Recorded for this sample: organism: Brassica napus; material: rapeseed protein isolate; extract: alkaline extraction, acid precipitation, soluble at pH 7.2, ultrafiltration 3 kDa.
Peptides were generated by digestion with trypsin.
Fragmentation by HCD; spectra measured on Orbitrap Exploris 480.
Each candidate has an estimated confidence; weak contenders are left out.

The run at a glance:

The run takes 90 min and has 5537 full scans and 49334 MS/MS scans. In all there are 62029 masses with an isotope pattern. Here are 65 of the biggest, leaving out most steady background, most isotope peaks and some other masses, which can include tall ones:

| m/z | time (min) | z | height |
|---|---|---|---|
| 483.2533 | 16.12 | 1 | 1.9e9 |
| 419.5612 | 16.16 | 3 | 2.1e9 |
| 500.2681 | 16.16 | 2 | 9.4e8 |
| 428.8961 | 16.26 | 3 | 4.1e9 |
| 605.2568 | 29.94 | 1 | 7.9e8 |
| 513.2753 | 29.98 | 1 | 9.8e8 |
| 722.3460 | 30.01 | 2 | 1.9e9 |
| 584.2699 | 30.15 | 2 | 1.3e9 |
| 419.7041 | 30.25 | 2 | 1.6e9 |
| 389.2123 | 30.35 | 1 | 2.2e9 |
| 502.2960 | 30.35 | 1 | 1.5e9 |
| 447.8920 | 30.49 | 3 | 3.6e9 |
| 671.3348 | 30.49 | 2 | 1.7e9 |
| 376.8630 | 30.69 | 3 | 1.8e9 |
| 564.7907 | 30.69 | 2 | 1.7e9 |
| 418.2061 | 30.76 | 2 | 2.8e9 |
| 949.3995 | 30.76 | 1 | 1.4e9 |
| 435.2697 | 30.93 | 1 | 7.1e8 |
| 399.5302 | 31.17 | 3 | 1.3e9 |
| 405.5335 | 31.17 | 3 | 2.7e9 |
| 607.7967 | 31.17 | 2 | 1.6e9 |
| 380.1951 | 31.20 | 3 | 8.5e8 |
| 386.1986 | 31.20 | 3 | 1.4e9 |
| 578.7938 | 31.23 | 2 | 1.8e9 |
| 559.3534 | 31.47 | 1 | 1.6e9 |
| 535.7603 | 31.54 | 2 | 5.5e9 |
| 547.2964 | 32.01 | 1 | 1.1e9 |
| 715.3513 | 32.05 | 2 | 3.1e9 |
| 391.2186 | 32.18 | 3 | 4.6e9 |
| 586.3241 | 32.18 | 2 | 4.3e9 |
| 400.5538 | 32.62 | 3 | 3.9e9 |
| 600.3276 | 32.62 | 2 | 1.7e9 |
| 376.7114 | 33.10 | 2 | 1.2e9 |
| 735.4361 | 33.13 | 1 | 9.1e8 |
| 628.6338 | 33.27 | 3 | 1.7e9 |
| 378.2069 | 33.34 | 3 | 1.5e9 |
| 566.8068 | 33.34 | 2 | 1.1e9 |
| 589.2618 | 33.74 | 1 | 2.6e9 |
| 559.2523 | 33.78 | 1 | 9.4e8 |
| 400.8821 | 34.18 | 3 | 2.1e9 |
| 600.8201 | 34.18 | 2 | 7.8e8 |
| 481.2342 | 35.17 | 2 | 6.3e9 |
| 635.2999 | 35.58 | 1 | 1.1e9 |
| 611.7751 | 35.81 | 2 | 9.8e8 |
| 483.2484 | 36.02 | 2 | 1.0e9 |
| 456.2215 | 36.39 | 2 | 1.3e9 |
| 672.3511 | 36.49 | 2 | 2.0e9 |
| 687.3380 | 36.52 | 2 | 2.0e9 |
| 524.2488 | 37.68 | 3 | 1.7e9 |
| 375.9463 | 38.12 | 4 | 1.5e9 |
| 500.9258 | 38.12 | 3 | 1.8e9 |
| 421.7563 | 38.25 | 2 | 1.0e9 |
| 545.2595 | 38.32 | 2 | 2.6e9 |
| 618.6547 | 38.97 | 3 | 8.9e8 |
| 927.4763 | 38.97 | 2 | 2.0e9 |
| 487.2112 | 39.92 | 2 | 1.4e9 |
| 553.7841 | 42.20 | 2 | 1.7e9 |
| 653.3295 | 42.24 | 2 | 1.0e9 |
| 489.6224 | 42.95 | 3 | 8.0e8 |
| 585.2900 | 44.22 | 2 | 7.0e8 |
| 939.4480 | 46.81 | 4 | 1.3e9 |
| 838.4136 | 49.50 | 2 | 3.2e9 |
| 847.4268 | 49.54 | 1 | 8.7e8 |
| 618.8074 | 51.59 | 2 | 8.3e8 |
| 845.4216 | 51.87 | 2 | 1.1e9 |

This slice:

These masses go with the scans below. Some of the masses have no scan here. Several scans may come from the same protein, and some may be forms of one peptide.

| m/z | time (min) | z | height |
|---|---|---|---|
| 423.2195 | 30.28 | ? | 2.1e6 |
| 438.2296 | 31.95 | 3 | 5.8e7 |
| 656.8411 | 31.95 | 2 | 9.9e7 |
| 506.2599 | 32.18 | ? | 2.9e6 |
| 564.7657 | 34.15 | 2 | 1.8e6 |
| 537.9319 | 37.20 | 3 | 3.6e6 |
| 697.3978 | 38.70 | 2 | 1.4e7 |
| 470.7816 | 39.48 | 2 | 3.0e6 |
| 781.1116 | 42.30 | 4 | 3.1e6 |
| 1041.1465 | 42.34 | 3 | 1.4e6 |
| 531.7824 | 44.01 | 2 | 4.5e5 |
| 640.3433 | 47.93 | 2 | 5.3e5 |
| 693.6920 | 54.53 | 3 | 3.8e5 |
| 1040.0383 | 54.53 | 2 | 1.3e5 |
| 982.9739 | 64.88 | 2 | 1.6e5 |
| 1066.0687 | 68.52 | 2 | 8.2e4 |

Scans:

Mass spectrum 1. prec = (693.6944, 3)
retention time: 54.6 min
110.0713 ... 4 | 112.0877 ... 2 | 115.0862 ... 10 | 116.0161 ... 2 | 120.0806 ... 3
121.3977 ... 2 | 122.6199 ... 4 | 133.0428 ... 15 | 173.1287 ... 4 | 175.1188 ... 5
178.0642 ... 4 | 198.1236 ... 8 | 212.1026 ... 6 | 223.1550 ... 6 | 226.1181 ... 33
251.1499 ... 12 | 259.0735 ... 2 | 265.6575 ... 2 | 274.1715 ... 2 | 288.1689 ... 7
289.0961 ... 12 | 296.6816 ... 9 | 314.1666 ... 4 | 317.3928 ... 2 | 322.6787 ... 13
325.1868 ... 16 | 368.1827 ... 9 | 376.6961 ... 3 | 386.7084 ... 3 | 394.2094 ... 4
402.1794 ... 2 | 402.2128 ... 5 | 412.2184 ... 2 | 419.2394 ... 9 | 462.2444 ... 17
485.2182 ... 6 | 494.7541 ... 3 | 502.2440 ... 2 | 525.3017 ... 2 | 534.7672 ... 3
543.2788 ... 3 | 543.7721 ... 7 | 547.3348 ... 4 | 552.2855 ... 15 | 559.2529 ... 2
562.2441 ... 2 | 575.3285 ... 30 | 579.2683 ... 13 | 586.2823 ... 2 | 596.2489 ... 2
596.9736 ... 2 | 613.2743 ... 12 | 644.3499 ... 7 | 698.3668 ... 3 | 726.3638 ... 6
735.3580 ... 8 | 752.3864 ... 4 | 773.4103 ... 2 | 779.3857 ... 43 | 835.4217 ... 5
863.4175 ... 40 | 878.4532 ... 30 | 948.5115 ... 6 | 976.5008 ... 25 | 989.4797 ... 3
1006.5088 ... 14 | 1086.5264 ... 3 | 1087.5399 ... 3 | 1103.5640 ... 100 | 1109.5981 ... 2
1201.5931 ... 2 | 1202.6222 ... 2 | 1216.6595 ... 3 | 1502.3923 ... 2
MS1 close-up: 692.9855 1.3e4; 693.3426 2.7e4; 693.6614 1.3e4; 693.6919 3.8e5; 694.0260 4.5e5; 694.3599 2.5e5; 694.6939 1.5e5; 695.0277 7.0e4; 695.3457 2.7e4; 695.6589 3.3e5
Proposed sequence: HLPNIC[+57.0215]QIPQVSIC[+57.0215]PFR (99%)
Protein: hypothetical protein (BnaA03g48460D, A0A078I987)
Explained peaks:
mz,ion
110.0713,H immonium
112.0877,R-NH3 immonium
120.0806,F immonium
133.0428,C(cam) immonium
175.1188,y1
198.1236,PQ-CO internal
212.1026,PN internal
223.1550,a2
226.1181,PQ internal
251.1499,b2
288.1689,b5^2
289.0961,C[+57.0215]Q internal
325.1868,LPN internal
368.1827,b6^2
402.1794,IC[+57.0215]Q internal
402.2128,y3-NH3
412.2184,PQVS internal
419.2394,y3
462.2444,b4
485.2182,PNIC[+57.0215] internal
494.7541,y8-H2O^2
525.3017,PQVSI internal
543.2788,y9-H2O^2
543.7721,y9-NH3^2
547.3348,a5
552.2855,y9^2
562.2441,y4-NH3
575.3285,b5
579.2683,y4
613.2743,PNIC[+57.0215]Q internal
726.3638,PNIC[+57.0215]QI internal
735.3580,b6
779.3857,y6
835.4217,a7
863.4175,b7
878.4532,y7
948.5115,a8
976.5008,b8
989.4797,y8-NH3
1006.5088,y8
1103.5640,y9

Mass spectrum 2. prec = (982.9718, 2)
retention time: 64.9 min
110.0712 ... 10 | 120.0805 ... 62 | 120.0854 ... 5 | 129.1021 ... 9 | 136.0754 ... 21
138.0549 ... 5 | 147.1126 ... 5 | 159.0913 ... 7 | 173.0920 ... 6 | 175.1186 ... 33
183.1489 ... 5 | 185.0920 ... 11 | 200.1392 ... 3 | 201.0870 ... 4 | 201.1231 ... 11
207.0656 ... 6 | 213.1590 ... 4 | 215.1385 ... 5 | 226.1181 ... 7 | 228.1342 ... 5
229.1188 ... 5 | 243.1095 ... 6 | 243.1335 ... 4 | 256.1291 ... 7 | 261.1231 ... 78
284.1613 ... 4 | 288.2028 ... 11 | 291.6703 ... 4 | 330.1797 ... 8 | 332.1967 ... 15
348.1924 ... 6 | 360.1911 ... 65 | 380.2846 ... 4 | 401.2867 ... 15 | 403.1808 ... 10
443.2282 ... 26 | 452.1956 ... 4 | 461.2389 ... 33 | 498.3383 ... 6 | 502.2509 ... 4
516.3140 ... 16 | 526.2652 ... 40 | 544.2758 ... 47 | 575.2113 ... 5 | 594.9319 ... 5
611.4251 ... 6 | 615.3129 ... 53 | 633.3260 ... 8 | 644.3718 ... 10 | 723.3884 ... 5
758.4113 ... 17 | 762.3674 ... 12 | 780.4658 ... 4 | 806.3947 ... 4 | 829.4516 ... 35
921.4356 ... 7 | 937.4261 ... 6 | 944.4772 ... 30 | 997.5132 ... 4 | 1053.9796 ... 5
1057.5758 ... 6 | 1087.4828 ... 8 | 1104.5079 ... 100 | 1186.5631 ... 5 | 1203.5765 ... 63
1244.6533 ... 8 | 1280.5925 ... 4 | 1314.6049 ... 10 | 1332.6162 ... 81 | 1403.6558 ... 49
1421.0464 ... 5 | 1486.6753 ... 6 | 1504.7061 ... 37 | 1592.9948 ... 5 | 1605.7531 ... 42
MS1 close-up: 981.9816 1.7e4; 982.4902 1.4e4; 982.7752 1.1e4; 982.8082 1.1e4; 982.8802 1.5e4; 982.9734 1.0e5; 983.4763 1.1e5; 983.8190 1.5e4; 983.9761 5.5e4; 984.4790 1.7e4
Proposed sequence: [+42.0106]-AFVTTAEVC[+57.0215]DANQDLIR (99%)
Protein: 4-hydroxy-4-methyl-2-oxoglutarate aldolase (HID58_003902, A0ABQ8ERG4)
Explained peaks:
mz,ion
120.0805,F immonium
173.0920,TA internal
175.1186,y1
201.0870,AE internal
201.1231,VT internal
229.1188,EV internal
243.1095,b2-H2O
261.1231,b2
288.2028,y2
330.1797,FVT-H2O internal
332.1967,a3
348.1924,FVT internal
360.1911,b3
401.2867,y3
403.1808,TTAE internal
443.2282,b4-H2O
461.2389,b4
516.3140,y4
544.2758,b5-H2O
615.3129,b6-H2O
633.3260,b6
644.3718,y5
758.4113,y6
762.3674,b7
829.4516,y7
944.4772,y8
1087.4828,y9-NH3
1104.5079,y9
1203.5765,y10
1314.6049,y11-H2O
1332.6162,y11
1403.6558,y12
1504.7061,y13
1605.7531,y14

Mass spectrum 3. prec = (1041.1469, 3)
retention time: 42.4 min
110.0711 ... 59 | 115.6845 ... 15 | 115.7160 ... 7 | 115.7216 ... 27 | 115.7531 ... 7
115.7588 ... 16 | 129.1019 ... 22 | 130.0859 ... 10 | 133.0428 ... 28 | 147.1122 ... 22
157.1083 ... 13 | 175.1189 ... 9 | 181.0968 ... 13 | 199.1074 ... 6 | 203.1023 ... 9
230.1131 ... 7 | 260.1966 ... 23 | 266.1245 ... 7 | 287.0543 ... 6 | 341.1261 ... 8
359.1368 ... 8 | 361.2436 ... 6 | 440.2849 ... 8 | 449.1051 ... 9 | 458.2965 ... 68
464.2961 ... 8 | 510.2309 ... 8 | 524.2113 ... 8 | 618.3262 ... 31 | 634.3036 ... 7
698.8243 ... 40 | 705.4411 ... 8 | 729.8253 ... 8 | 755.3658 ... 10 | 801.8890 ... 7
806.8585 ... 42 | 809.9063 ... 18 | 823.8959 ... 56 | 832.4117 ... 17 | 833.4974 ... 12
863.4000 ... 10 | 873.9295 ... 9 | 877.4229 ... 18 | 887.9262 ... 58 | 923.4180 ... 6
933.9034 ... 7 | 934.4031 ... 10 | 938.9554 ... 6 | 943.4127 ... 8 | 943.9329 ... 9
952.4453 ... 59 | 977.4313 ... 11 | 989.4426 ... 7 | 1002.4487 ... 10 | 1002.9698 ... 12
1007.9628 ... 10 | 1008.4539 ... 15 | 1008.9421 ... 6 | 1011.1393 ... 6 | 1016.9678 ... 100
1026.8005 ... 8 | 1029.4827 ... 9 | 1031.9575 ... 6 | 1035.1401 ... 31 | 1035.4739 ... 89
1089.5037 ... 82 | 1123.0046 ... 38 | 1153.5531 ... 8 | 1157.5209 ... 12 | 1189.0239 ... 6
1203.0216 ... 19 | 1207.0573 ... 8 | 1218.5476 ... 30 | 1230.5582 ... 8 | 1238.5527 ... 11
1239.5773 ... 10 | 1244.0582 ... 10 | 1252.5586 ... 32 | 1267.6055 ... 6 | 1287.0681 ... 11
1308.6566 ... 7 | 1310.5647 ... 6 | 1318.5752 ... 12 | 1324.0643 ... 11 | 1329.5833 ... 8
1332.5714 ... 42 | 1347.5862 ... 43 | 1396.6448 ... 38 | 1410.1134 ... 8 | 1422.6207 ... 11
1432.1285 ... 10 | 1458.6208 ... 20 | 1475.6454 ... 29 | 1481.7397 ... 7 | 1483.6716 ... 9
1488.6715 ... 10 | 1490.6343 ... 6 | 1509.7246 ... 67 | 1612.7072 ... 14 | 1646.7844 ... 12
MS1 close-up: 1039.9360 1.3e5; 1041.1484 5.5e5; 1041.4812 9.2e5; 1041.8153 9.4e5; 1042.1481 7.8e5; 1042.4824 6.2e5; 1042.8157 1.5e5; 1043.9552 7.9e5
Proposed sequence: RPPLLQQC[+57.0215]C[+57.0215]NELHQEEPDC[+57.0215]VC[+57.0215]PTLK (99%)
Protein: hypothetical protein (BnaA03g48460D, A0A078I987)
Explained peaks:
mz,ion
110.0711,H immonium
129.1019,y1-H2O
130.0859,y1-NH3
133.0428,C(cam) immonium
147.1122,y1
181.0968,PT-H2O internal
199.1074,PT internal
260.1966,y2
266.1245,HQ internal
341.1261,C[+57.0215]PT-H2O internal
359.1368,C[+57.0215]PT internal
361.2436,y3
440.2849,y4-H2O
458.2965,y4
464.2961,b4
524.2113,HQEE internal
618.3262,y5
634.3036,b10^2
698.8243,b11^2
705.4411,b6
755.3658,b12^2
806.8585,y13^2
823.8959,b13^2
833.4974,b7
863.4000,y14^2
877.4229,y7
887.9262,b14^2
943.9329,b15-NH3^2
952.4453,b15^2
1007.9628,b16-H2O^2
1008.4539,b16-NH3^2
1016.9678,b16^2
1035.1401,p-H2O^3
1035.4739,p-NH3^3
1089.5037,y9
1123.0046,b18^2
1153.5531,b9
1203.0216,b19^2
1218.5476,y10
1252.5586,b20^2
1267.6055,b10
1324.0643,b21-NH3^2
1332.5714,b21^2
1347.5862,y11
1396.6448,b11
1422.6207,b23-H2O^2
1458.6208,y12-NH3
1475.6454,y12
1481.7397,a12
1509.7246,b12
1612.7072,y13
1646.7844,b13

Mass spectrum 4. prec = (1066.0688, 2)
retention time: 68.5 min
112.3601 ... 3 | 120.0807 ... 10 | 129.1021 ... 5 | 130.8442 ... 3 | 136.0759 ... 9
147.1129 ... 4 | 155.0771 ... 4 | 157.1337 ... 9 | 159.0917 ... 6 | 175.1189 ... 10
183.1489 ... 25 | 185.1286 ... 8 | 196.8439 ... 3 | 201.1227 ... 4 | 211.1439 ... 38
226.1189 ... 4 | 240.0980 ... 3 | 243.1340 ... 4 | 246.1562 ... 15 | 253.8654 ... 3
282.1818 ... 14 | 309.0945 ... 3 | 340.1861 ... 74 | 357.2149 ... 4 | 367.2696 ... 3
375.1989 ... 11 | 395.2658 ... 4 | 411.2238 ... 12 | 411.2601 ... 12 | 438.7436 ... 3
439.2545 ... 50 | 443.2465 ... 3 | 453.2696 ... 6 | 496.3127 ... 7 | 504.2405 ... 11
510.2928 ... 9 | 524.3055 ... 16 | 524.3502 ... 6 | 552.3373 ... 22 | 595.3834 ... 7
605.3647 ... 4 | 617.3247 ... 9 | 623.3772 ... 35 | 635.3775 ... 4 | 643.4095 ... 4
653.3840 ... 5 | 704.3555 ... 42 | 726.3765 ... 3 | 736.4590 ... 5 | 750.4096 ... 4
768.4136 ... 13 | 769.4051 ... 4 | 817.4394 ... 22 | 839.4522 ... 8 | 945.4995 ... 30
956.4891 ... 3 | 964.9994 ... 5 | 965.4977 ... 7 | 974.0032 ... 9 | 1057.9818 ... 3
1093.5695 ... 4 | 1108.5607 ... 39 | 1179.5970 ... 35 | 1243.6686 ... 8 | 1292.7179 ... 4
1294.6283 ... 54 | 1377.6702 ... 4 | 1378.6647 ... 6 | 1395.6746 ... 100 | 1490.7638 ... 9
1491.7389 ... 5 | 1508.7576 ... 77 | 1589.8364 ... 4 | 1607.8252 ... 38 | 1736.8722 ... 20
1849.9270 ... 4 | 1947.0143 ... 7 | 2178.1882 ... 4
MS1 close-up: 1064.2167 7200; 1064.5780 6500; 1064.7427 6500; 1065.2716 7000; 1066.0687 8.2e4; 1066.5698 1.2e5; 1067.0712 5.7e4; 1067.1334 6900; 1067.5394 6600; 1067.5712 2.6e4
Proposed sequence: unknown

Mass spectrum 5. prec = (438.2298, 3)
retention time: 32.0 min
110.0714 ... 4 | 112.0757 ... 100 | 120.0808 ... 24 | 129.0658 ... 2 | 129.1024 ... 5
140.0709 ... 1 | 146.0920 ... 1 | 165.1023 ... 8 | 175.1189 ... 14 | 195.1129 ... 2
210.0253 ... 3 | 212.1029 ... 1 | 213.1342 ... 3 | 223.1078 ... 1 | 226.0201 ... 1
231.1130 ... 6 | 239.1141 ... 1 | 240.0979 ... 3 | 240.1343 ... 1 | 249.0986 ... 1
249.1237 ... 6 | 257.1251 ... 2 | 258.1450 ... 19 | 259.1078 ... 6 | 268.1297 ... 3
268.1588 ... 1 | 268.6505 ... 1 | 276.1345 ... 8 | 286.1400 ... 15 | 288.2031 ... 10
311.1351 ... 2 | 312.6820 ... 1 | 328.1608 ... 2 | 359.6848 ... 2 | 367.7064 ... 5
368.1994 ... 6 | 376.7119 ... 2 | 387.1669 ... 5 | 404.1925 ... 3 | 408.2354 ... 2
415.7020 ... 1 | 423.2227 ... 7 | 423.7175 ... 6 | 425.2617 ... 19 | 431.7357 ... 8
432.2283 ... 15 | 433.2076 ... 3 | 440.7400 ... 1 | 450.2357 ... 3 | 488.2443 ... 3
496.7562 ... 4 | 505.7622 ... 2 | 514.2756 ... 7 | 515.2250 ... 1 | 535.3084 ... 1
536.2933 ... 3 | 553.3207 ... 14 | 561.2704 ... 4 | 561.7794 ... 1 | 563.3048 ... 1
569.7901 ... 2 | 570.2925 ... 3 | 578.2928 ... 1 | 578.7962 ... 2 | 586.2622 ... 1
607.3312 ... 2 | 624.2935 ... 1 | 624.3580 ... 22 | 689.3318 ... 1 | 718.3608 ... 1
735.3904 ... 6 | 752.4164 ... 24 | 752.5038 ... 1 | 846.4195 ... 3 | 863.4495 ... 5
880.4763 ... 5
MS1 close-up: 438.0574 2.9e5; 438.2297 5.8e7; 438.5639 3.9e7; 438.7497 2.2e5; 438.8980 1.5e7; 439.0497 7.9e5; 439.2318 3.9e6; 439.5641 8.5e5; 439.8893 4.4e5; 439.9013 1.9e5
Proposed sequence: REFQQAQHLR (90%)
Protein: hypothetical protein (BnaA03g48460D, A0A078I987)
Explained peaks:
mz,ion
110.0714,H immonium
120.0808,F immonium
175.1189,y1
213.1342,y3^2
257.1251,QQ internal
268.6505,y4-NH3^2
276.1345,FQ internal
288.2031,y2
312.6820,y5^2
328.1608,QQA internal
368.1994,y6-NH3^2
376.7119,y6^2
404.1925,FQQ internal
408.2354,y3-NH3
425.2617,y3
432.2283,p-H2O^3
440.7400,y7^2
505.7622,y8-NH3^2
514.2756,y8^2
535.3084,y4-H2O
536.2933,y4-NH3
553.3207,y4
569.7901,b9^2
578.7962,y9^2
607.3312,y5-NH3
624.3580,y5
689.3318,b5
735.3904,y6-NH3
752.4164,y6
863.4495,y7-NH3
880.4763,y7

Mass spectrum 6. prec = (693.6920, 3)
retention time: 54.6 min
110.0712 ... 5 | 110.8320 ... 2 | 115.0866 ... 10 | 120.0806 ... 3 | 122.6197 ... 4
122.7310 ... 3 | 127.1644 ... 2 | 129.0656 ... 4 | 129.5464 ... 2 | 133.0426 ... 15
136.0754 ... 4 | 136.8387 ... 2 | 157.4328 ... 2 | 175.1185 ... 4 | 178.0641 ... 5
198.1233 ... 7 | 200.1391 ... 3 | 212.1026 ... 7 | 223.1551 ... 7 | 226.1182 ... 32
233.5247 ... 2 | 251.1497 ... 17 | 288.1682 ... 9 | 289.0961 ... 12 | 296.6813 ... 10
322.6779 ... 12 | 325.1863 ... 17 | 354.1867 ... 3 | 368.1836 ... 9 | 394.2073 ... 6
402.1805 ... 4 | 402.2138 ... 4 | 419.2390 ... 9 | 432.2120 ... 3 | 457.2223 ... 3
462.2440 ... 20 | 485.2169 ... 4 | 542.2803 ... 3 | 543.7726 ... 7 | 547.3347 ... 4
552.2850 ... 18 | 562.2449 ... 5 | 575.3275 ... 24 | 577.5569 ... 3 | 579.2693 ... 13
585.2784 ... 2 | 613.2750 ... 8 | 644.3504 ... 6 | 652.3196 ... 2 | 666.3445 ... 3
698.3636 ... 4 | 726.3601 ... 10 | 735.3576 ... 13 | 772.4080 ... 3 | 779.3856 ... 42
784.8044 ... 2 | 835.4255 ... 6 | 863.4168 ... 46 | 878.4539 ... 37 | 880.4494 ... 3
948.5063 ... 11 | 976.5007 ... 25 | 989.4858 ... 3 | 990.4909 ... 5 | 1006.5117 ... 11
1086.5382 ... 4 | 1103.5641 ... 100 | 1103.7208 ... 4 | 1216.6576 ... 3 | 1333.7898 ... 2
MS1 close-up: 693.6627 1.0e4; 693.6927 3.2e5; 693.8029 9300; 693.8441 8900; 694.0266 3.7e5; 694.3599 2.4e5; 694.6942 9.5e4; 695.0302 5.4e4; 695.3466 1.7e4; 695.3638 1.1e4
Same precursor as scan 1 and at about the same time. Recurring here: scan 1's y1, y3, y4, y6, y7, y8, y9 and y9^2.
Proposed sequence: HLPNIC[+57.0215]QIPQVSIC[+57.0215]PFR (99%)
Protein: hypothetical protein (BnaA03g48460D, A0A078I987)
Explained peaks:
mz,ion
110.0712,H immonium
120.0806,F immonium
133.0426,C(cam) immonium
175.1185,y1
198.1233,PQ-CO internal
212.1026,PN internal
223.1551,a2
226.1182,PQ internal
251.1497,b2
288.1682,b5^2
289.0961,C[+57.0215]Q internal
325.1863,LPN internal
368.1836,b6^2
402.1805,IC[+57.0215]Q internal
402.2138,y3-NH3
419.2390,y3
432.2120,b7^2
462.2440,b4
485.2169,PNIC[+57.0215] internal
543.7726,y9-NH3^2
547.3347,a5
552.2850,y9^2
562.2449,y4-NH3
575.3275,b5
579.2693,y4
613.2750,PNIC[+57.0215]Q internal
726.3601,PNIC[+57.0215]QI internal
735.3576,b6
779.3856,y6
835.4255,a7
863.4168,b7
878.4539,y7
948.5063,a8
976.5007,b8
989.4858,y8-NH3
1006.5117,y8
1086.5382,y9-NH3
1103.5641,y9
1216.6576,y10

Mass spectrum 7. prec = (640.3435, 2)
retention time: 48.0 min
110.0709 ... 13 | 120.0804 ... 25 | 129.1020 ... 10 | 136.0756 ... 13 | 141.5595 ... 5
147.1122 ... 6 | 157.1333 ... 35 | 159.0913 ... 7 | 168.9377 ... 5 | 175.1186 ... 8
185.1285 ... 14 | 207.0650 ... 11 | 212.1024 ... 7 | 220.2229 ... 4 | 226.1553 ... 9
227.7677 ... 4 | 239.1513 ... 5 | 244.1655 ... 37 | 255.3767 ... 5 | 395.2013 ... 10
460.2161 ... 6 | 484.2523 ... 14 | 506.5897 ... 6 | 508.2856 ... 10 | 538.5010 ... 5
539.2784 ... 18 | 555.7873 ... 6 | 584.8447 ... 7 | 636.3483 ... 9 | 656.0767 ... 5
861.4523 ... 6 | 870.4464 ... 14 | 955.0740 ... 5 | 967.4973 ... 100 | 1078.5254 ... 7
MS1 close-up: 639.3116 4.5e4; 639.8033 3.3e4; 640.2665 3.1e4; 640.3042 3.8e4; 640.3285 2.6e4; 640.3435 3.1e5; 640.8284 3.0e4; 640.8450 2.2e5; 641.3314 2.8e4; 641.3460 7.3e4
Proposed sequence: ALQPSFQIYGR (98%)
Protein: 4-hydroxy-4-methyl-2-oxoglutarate aldolase (HID58_003902, A0ABQ8ERG4)
Explained peaks:
mz,ion
120.0804,F immonium
136.0756,Y immonium
157.1333,a2
175.1186,y1
185.1285,b2
395.2013,y3
460.2161,QPSF internal
484.2523,y8^2
508.2856,y4
539.2784,y9-H2O^2
636.3483,y5
870.4464,y7
967.4973,y8
1078.5254,y9-NH3

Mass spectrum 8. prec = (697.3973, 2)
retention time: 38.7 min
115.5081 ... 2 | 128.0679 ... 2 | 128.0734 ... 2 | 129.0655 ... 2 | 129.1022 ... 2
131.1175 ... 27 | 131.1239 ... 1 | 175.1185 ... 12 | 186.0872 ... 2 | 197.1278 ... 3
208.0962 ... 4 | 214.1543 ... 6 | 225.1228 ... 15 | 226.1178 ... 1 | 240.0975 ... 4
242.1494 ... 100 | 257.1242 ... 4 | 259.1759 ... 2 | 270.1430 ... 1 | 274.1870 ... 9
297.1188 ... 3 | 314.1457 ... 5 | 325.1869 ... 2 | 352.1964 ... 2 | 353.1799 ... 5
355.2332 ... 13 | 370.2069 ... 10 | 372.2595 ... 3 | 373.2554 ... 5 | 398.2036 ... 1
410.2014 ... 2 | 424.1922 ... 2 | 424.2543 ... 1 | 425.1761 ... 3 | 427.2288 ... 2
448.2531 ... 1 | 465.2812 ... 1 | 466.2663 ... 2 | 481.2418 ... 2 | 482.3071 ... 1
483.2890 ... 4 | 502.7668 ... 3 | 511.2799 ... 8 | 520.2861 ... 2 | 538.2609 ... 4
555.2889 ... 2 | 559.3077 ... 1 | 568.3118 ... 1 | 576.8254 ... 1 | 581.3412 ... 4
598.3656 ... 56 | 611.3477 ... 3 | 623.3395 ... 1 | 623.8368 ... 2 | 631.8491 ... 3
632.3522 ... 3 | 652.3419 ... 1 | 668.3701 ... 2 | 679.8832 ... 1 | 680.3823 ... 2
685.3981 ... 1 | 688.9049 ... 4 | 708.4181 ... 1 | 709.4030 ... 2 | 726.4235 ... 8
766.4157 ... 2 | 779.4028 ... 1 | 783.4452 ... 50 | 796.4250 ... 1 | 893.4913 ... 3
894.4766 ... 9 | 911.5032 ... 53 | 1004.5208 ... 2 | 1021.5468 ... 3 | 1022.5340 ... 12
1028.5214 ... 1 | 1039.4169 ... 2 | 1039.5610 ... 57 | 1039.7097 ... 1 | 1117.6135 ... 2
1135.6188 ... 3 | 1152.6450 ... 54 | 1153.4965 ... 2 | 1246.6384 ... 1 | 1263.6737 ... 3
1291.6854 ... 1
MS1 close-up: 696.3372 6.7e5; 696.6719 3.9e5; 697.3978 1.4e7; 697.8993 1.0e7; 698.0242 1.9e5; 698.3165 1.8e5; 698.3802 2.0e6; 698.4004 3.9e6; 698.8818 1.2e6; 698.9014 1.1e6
Proposed sequence: LQIQQGQPQVVR (99%)
Protein: hypothetical protein (BnaA03g48460D, A0A078I987)
Explained peaks:
mz,ion
175.1185,y1
186.0872,QG internal
214.1543,a2
225.1228,b2-NH3
226.1178,QP internal
242.1494,b2
257.1242,QQ internal
274.1870,y2
314.1457,QQG internal
325.1869,PQV internal
355.2332,b3
370.2069,QIQ internal
373.2554,y3
424.2543,PQVV internal
427.2288,IQQG internal
465.2812,b4-H2O
466.2663,b4-NH3
483.2890,b4
520.2861,y9^2
568.3118,y10-NH3^2
576.8254,y10^2
581.3412,y5-NH3
598.3656,y5
611.3477,b5
668.3701,b6
709.4030,y6-NH3
726.4235,y6
766.4157,y7-NH3
779.4028,b7-NH3
783.4452,y7
796.4250,b7
894.4766,y8-NH3
911.5032,y8
1004.5208,b9-NH3
1021.5468,b9
1022.5340,y9-NH3
1039.5610,y9
1135.6188,y10-NH3
1152.6450,y10
1263.6737,y11-NH3

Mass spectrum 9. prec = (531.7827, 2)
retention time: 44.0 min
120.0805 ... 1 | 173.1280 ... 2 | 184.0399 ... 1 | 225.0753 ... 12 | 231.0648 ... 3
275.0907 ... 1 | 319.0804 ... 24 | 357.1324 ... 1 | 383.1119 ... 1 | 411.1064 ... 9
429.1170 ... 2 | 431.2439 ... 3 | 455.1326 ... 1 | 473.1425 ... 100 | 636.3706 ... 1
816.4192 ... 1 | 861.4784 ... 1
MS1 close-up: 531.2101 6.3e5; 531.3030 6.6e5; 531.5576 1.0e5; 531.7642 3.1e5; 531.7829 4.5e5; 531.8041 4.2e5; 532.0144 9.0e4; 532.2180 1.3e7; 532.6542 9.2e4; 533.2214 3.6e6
Proposed sequence: VFEDNGLIR (60%)
Protein: 4-hydroxy-4-methyl-2-oxoglutarate aldolase (HID58_003902, A0ABQ8ERG4), if the peptide is right
Explained peaks:
mz,ion
120.0805,F immonium
816.4192,y7

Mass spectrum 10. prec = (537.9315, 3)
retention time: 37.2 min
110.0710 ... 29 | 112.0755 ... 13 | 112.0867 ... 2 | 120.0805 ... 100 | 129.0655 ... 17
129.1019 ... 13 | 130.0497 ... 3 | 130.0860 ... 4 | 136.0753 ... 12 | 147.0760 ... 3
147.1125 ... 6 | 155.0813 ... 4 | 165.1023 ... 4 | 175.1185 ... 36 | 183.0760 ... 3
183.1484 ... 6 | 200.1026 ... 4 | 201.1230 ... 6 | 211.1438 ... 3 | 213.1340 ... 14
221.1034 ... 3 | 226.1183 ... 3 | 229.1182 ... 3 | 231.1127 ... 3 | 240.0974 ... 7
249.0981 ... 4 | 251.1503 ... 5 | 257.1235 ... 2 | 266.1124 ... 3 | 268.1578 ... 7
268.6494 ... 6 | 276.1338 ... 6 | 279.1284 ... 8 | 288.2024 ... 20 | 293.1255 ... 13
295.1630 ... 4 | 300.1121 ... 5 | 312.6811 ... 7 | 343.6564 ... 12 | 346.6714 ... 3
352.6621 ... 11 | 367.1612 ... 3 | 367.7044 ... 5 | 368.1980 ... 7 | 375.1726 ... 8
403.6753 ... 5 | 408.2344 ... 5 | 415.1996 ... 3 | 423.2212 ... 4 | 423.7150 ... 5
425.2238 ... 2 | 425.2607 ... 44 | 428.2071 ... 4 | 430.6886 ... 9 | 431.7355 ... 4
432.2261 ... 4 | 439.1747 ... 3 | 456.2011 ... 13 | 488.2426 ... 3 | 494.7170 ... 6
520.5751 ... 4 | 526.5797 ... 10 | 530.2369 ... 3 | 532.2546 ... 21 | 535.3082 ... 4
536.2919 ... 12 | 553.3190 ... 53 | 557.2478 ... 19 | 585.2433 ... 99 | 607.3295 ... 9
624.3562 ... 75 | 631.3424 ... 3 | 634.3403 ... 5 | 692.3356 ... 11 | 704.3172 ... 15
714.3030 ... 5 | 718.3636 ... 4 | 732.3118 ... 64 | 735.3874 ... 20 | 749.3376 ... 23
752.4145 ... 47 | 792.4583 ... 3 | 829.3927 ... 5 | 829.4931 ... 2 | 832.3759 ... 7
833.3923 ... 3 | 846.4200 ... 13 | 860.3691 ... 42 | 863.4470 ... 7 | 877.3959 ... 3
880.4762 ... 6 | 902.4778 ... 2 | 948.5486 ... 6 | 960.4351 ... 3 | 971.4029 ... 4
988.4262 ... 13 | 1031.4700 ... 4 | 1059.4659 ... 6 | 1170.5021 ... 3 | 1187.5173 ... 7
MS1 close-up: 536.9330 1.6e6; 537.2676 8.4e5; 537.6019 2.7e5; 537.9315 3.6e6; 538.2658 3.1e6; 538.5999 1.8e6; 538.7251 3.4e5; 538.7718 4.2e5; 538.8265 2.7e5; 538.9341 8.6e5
Against scan 5, this peptide measures about 299.11 Da heavier. Shared peaks include that scan's y2, y3, y3^2, y4, y5, y5^2, y6 and y7. Shifted by that mass: that scan's b5 to 988.4262 (b7 here).
Proposed sequence: C[+39.9949]RREFQQAQHLR (75%)
Protein: hypothetical protein (BnaA03g48460D, A0A078I987), if the peptide is right
Explained peaks:
mz,ion
110.0710,H immonium
112.0867,R-NH3 immonium
120.0805,F immonium
175.1185,y1
200.1026,QA internal
213.1340,y3^2
251.1503,HL internal
257.1235,QQ internal
268.6494,y4-NH3^2
276.1338,FQ internal
288.2024,y2
300.1121,b2
312.6811,y5^2
368.1980,y6-NH3^2
408.2344,y3-NH3
425.2607,y3
430.6886,b6^2
432.2261,y7-NH3^2
494.7170,b7^2
530.2369,b8^2
532.2546,p-NH3^3
535.3082,y4-H2O
536.2919,y4-NH3
553.3190,y4
607.3295,y5-NH3
624.3562,y5
714.3030,b5-H2O
732.3118,b5
735.3874,y6-NH3
752.4145,y6
860.3691,b6
863.4470,y7-NH3
880.4762,y7
971.4029,b7-NH3
988.4262,b7
1059.4659,b8
1170.5021,b9-NH3
1187.5173,b9

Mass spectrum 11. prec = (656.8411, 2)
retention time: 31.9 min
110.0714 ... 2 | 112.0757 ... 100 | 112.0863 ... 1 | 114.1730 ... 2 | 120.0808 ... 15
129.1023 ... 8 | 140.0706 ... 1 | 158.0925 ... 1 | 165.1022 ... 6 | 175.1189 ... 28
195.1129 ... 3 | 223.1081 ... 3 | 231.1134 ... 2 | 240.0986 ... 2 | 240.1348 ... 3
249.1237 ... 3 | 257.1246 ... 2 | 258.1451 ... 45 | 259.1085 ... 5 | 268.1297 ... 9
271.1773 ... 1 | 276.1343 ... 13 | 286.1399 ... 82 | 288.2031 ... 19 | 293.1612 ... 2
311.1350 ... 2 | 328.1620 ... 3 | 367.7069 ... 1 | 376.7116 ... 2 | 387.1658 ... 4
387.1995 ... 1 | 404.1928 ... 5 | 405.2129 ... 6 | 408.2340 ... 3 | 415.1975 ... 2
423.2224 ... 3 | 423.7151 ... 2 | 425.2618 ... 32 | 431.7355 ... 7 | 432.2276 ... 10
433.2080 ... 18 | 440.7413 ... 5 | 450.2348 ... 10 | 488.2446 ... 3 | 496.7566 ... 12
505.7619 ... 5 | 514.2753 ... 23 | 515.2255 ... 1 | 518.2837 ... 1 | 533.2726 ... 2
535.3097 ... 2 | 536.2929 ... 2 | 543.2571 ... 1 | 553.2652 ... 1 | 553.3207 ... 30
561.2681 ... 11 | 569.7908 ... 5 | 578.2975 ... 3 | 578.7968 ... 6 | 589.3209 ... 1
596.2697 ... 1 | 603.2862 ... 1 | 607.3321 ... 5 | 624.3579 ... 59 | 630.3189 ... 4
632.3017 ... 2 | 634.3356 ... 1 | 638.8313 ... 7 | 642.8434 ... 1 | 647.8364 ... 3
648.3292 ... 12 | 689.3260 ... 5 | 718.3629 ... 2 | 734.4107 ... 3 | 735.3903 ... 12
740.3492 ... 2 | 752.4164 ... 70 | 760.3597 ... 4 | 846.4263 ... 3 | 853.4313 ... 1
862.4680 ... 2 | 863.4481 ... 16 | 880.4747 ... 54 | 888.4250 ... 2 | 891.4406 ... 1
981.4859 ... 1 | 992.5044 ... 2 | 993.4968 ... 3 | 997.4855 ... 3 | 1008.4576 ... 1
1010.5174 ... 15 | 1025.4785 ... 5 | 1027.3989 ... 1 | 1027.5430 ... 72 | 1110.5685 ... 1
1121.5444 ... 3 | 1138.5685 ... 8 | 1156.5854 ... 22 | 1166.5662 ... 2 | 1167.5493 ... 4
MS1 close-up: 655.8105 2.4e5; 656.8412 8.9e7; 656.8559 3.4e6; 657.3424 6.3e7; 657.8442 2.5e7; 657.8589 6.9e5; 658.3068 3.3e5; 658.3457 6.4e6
The same neutral mass as scan 5, in a different charge state and at about the same time. Recurring here: scan 5's y4, y5, y6, y6^2, y7, y7^2, y8^2 and y9^2.
Proposed sequence: REFQQAQHLR (90%)
Protein: hypothetical protein (BnaA03g48460D, A0A078I987)
Explained peaks:
mz,ion
110.0714,H immonium
112.0863,R-NH3 immonium
120.0808,F immonium
158.0925,y1-NH3
175.1189,y1
257.1246,QQ internal
271.1773,y2-NH3
276.1343,FQ internal
288.2031,y2
328.1620,QQA internal
376.7116,y6^2
404.1928,FQQ internal
408.2340,y3-NH3
425.2618,y3
432.2276,y7-NH3^2
440.7413,y7^2
505.7619,y8-NH3^2
514.2753,y8^2
535.3097,y4-H2O
536.2929,y4-NH3
553.3207,y4
569.7908,b9^2
578.7968,y9^2
607.3321,y5-NH3
624.3579,y5
647.8364,p-H2O^2
648.3292,p-NH3^2
735.3903,y6-NH3
752.4164,y6
863.4481,y7-NH3
880.4747,y7
888.4250,b7
1008.4576,b8-NH3
1010.5174,y8-NH3
1027.5430,y8
1121.5444,b9-NH3
1138.5685,b9
1156.5854,y9

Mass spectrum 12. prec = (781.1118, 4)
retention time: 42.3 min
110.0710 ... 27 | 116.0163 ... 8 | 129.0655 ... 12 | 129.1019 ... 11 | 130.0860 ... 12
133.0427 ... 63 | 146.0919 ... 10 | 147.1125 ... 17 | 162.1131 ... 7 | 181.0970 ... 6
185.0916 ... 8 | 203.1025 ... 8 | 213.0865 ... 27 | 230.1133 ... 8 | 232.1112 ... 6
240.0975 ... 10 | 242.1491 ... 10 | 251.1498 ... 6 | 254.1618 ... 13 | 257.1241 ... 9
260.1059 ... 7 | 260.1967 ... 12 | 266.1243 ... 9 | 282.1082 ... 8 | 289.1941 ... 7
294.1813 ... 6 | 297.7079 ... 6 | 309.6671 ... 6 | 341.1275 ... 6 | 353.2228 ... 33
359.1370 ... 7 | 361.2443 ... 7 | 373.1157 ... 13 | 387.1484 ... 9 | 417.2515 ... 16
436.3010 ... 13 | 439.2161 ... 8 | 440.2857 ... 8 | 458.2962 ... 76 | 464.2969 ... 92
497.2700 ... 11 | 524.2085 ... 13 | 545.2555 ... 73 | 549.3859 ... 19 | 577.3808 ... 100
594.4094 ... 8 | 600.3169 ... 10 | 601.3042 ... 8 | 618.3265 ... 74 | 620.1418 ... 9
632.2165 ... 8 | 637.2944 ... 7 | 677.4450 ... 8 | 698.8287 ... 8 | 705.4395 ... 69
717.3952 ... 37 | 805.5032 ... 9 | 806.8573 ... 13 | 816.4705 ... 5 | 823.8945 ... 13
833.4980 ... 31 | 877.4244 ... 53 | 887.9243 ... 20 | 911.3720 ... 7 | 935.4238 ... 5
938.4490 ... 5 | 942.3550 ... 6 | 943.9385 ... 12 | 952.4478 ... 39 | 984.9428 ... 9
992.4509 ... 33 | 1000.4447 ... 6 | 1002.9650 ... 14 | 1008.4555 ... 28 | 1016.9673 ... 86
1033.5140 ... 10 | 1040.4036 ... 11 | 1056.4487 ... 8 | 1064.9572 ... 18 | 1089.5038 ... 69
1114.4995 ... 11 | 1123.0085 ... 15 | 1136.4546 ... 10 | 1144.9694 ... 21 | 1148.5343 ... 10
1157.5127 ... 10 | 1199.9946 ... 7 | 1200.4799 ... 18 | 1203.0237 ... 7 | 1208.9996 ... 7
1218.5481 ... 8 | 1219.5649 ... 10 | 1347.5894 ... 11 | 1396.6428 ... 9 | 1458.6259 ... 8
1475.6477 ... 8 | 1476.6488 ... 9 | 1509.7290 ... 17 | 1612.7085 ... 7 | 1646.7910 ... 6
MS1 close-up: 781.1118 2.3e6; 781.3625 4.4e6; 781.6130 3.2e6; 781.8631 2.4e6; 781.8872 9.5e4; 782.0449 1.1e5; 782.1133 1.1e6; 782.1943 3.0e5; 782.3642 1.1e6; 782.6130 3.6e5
Same neutral mass as scan 3, in a different charge state and at about the same time. The peaks in common include that scan's y5, y7, y9, y10, y11, y12, y13 and y13^2.
Proposed sequence: RPPLLQQC[+57.0215]C[+57.0215]NELHQEEPDC[+57.0215]VC[+57.0215]PTLK (99%)
Protein: hypothetical protein (BnaA03g48460D, A0A078I987)
Explained peaks:
mz,ion
110.0710,H immonium
129.1019,y1-H2O
130.0860,y1-NH3
133.0427,C(cam) immonium
147.1125,y1
185.0916,PD-CO internal
213.0865,PD internal
232.1112,C[+57.0215]V-CO internal
242.1491,LQ internal
251.1498,LH internal
254.1618,b2
257.1241,QQ internal
260.1059,C[+57.0215]V internal
260.1967,y2
266.1243,HQ internal
289.1941,b5^2
309.6671,y5^2
341.1275,C[+57.0215]PT-H2O internal
353.2228,b6^2
359.1370,C[+57.0215]PT internal
361.2443,y3
373.1157,PDC[+57.0215] internal
387.1484,QEE internal
417.2515,b7^2
436.3010,a4
439.2161,y7^2
440.2857,y4-H2O
458.2962,y4
464.2969,b4
497.2700,b8^2
524.2085,HQEE internal
545.2555,y9^2
549.3859,a5
577.3808,b5
600.3169,y5-H2O
601.3042,y5-NH3
618.3265,y5
632.2165,PDC[+57.0215]VC[+57.0215] internal
677.4450,a6
698.8287,b11^2
705.4395,b6
717.3952,y6
805.5032,a7
806.8573,y13^2
816.4705,b7-NH3
823.8945,b13^2
833.4980,b7
877.4244,y7
887.9243,b14^2
943.9385,b15-NH3^2
952.4478,b15^2
984.9428,y16^2
992.4509,y8
1008.4555,b16-NH3^2
1016.9673,b16^2
1056.4487,y17-NH3^2
1064.9572,y17^2
1089.5038,y9
1114.4995,b18-NH3^2
1123.0085,b18^2
1136.4546,y18-NH3^2
1144.9694,y18^2
1199.9946,y19-H2O^2
1200.4799,y19-NH3^2
1203.0237,b19^2
1208.9996,y19^2
1218.5481,y10
1347.5894,y11
1396.6428,b11
1458.6259,y12-NH3
1475.6477,y12
1476.6488,y12+i
1509.7290,b12
1612.7085,y13
1646.7910,b13

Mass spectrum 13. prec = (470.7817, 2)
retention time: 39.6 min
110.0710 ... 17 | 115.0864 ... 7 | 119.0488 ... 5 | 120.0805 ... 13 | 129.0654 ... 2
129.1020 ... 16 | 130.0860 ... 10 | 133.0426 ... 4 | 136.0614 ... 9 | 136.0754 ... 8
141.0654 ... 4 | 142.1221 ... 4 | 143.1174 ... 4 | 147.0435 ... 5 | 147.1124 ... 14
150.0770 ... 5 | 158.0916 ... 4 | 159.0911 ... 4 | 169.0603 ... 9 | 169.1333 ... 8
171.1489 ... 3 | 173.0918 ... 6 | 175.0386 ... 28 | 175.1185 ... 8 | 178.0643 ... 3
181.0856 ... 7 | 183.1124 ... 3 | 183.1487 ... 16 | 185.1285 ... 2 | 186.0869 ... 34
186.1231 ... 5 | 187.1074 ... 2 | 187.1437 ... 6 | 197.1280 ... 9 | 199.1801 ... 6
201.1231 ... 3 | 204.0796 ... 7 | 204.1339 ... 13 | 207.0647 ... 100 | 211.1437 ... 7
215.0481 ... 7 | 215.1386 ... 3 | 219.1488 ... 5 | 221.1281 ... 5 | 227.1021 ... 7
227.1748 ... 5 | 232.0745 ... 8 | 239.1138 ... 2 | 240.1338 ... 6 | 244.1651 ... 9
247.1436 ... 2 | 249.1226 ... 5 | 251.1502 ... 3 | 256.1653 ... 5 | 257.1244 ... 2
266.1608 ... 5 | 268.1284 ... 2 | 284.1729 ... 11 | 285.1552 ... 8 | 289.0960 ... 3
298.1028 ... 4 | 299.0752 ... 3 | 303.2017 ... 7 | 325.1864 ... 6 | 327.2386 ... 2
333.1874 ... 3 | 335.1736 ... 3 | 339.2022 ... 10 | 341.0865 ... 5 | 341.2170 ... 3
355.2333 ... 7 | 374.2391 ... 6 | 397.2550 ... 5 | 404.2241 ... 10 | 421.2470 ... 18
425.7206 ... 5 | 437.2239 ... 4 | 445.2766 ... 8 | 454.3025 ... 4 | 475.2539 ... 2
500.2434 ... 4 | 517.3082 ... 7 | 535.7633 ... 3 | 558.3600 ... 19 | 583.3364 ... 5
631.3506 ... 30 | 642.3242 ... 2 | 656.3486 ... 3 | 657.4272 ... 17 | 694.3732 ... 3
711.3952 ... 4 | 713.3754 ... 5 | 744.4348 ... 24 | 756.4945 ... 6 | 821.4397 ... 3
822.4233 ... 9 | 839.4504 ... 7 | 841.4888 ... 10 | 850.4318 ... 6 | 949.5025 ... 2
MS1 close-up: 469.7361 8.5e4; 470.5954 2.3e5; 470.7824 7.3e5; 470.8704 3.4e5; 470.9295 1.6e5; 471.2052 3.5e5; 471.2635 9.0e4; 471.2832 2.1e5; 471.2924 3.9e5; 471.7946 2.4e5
Proposed sequence: VPLNIAGTR (75%); else VPINIAGTR (20%)
These differ only by I and L, which have the same mass.
Protein: 4-hydroxy-4-methyl-2-oxoglutarate aldolase (HID58_003902, A0ABQ8ERG4)
Explained peaks for the leading candidate:
mz,ion
158.0916,y1-NH3
169.1333,a2
175.1185,y1
197.1280,b2
333.1874,y3
404.2241,y4
421.2470,y8^2
517.3082,y5
631.3506,y6
744.4348,y7
841.4888,y8
Probably co-isolated: LTFVVHGHALMGK (3+, m/z 470.59): y1 147.1124, y2 204.1339, b2 215.1386, y3 335.1736, y6 656.3486, y7 713.3754, y8 850.4318, y9 949.5025

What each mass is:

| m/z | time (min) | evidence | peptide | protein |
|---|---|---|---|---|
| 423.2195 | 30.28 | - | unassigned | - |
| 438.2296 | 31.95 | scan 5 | REFQQAQHLR | hypothetical protein (A0A078I987) |
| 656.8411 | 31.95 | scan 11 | REFQQAQHLR | hypothetical protein (A0A078I987) |
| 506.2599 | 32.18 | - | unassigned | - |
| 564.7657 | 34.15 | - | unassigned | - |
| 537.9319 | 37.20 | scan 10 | C[+39.9949]RREFQQAQHLR (uncertain) | hypothetical protein (A0A078I987), if the peptide is right |
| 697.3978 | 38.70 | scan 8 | LQIQQGQPQVVR | hypothetical protein (A0A078I987) |
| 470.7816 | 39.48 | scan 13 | VPLNIAGTR (I or L uncertain) | 4-hydroxy-4-methyl-2-oxoglutarate aldolase (A0ABQ8ERG4) |
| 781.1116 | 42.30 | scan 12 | RPPLLQQC[+57.0215]C[+57.0215]NELHQEEPDC[+57.0215]VC[+57.0215]PTLK | hypothetical protein (A0A078I987) |
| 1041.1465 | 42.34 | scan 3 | RPPLLQQC[+57.0215]C[+57.0215]NELHQEEPDC[+57.0215]VC[+57.0215]PTLK | hypothetical protein (A0A078I987) |
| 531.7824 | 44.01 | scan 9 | VFEDNGLIR (uncertain) | 4-hydroxy-4-methyl-2-oxoglutarate aldolase (A0ABQ8ERG4), if the peptide is right |
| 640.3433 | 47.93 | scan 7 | ALQPSFQIYGR | 4-hydroxy-4-methyl-2-oxoglutarate aldolase (A0ABQ8ERG4) |
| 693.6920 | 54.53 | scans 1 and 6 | HLPNIC[+57.0215]QIPQVSIC[+57.0215]PFR | hypothetical protein (A0A078I987) |
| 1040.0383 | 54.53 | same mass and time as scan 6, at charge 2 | HLPNIC[+57.0215]QIPQVSIC[+57.0215]PFR | hypothetical protein (A0A078I987) |
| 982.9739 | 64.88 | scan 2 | [+42.0106]-AFVTTAEVC[+57.0215]DANQDLIR | 4-hydroxy-4-methyl-2-oxoglutarate aldolase (A0ABQ8ERG4) |
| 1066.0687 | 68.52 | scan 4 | unassigned | - |

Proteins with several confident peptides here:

- Scans 1, 3, 5, 6, 8, 11 and 12: 4 peptides of hypothetical protein (BnaA03g48460D, A0A078I987). These scans cover residues 50-59, 96-120, 128-139 and 147-163 of its 173 residues. Scan 10 may belong here too.
- Scans 2, 7 and 13: 3 peptides of 4-hydroxy-4-methyl-2-oxoglutarate aldolase (HID58_003902, A0ABQ8ERG4). These scans cover residues 41-57, 63-73 and 174-182 of its 205 residues. Scan 9 may belong here too.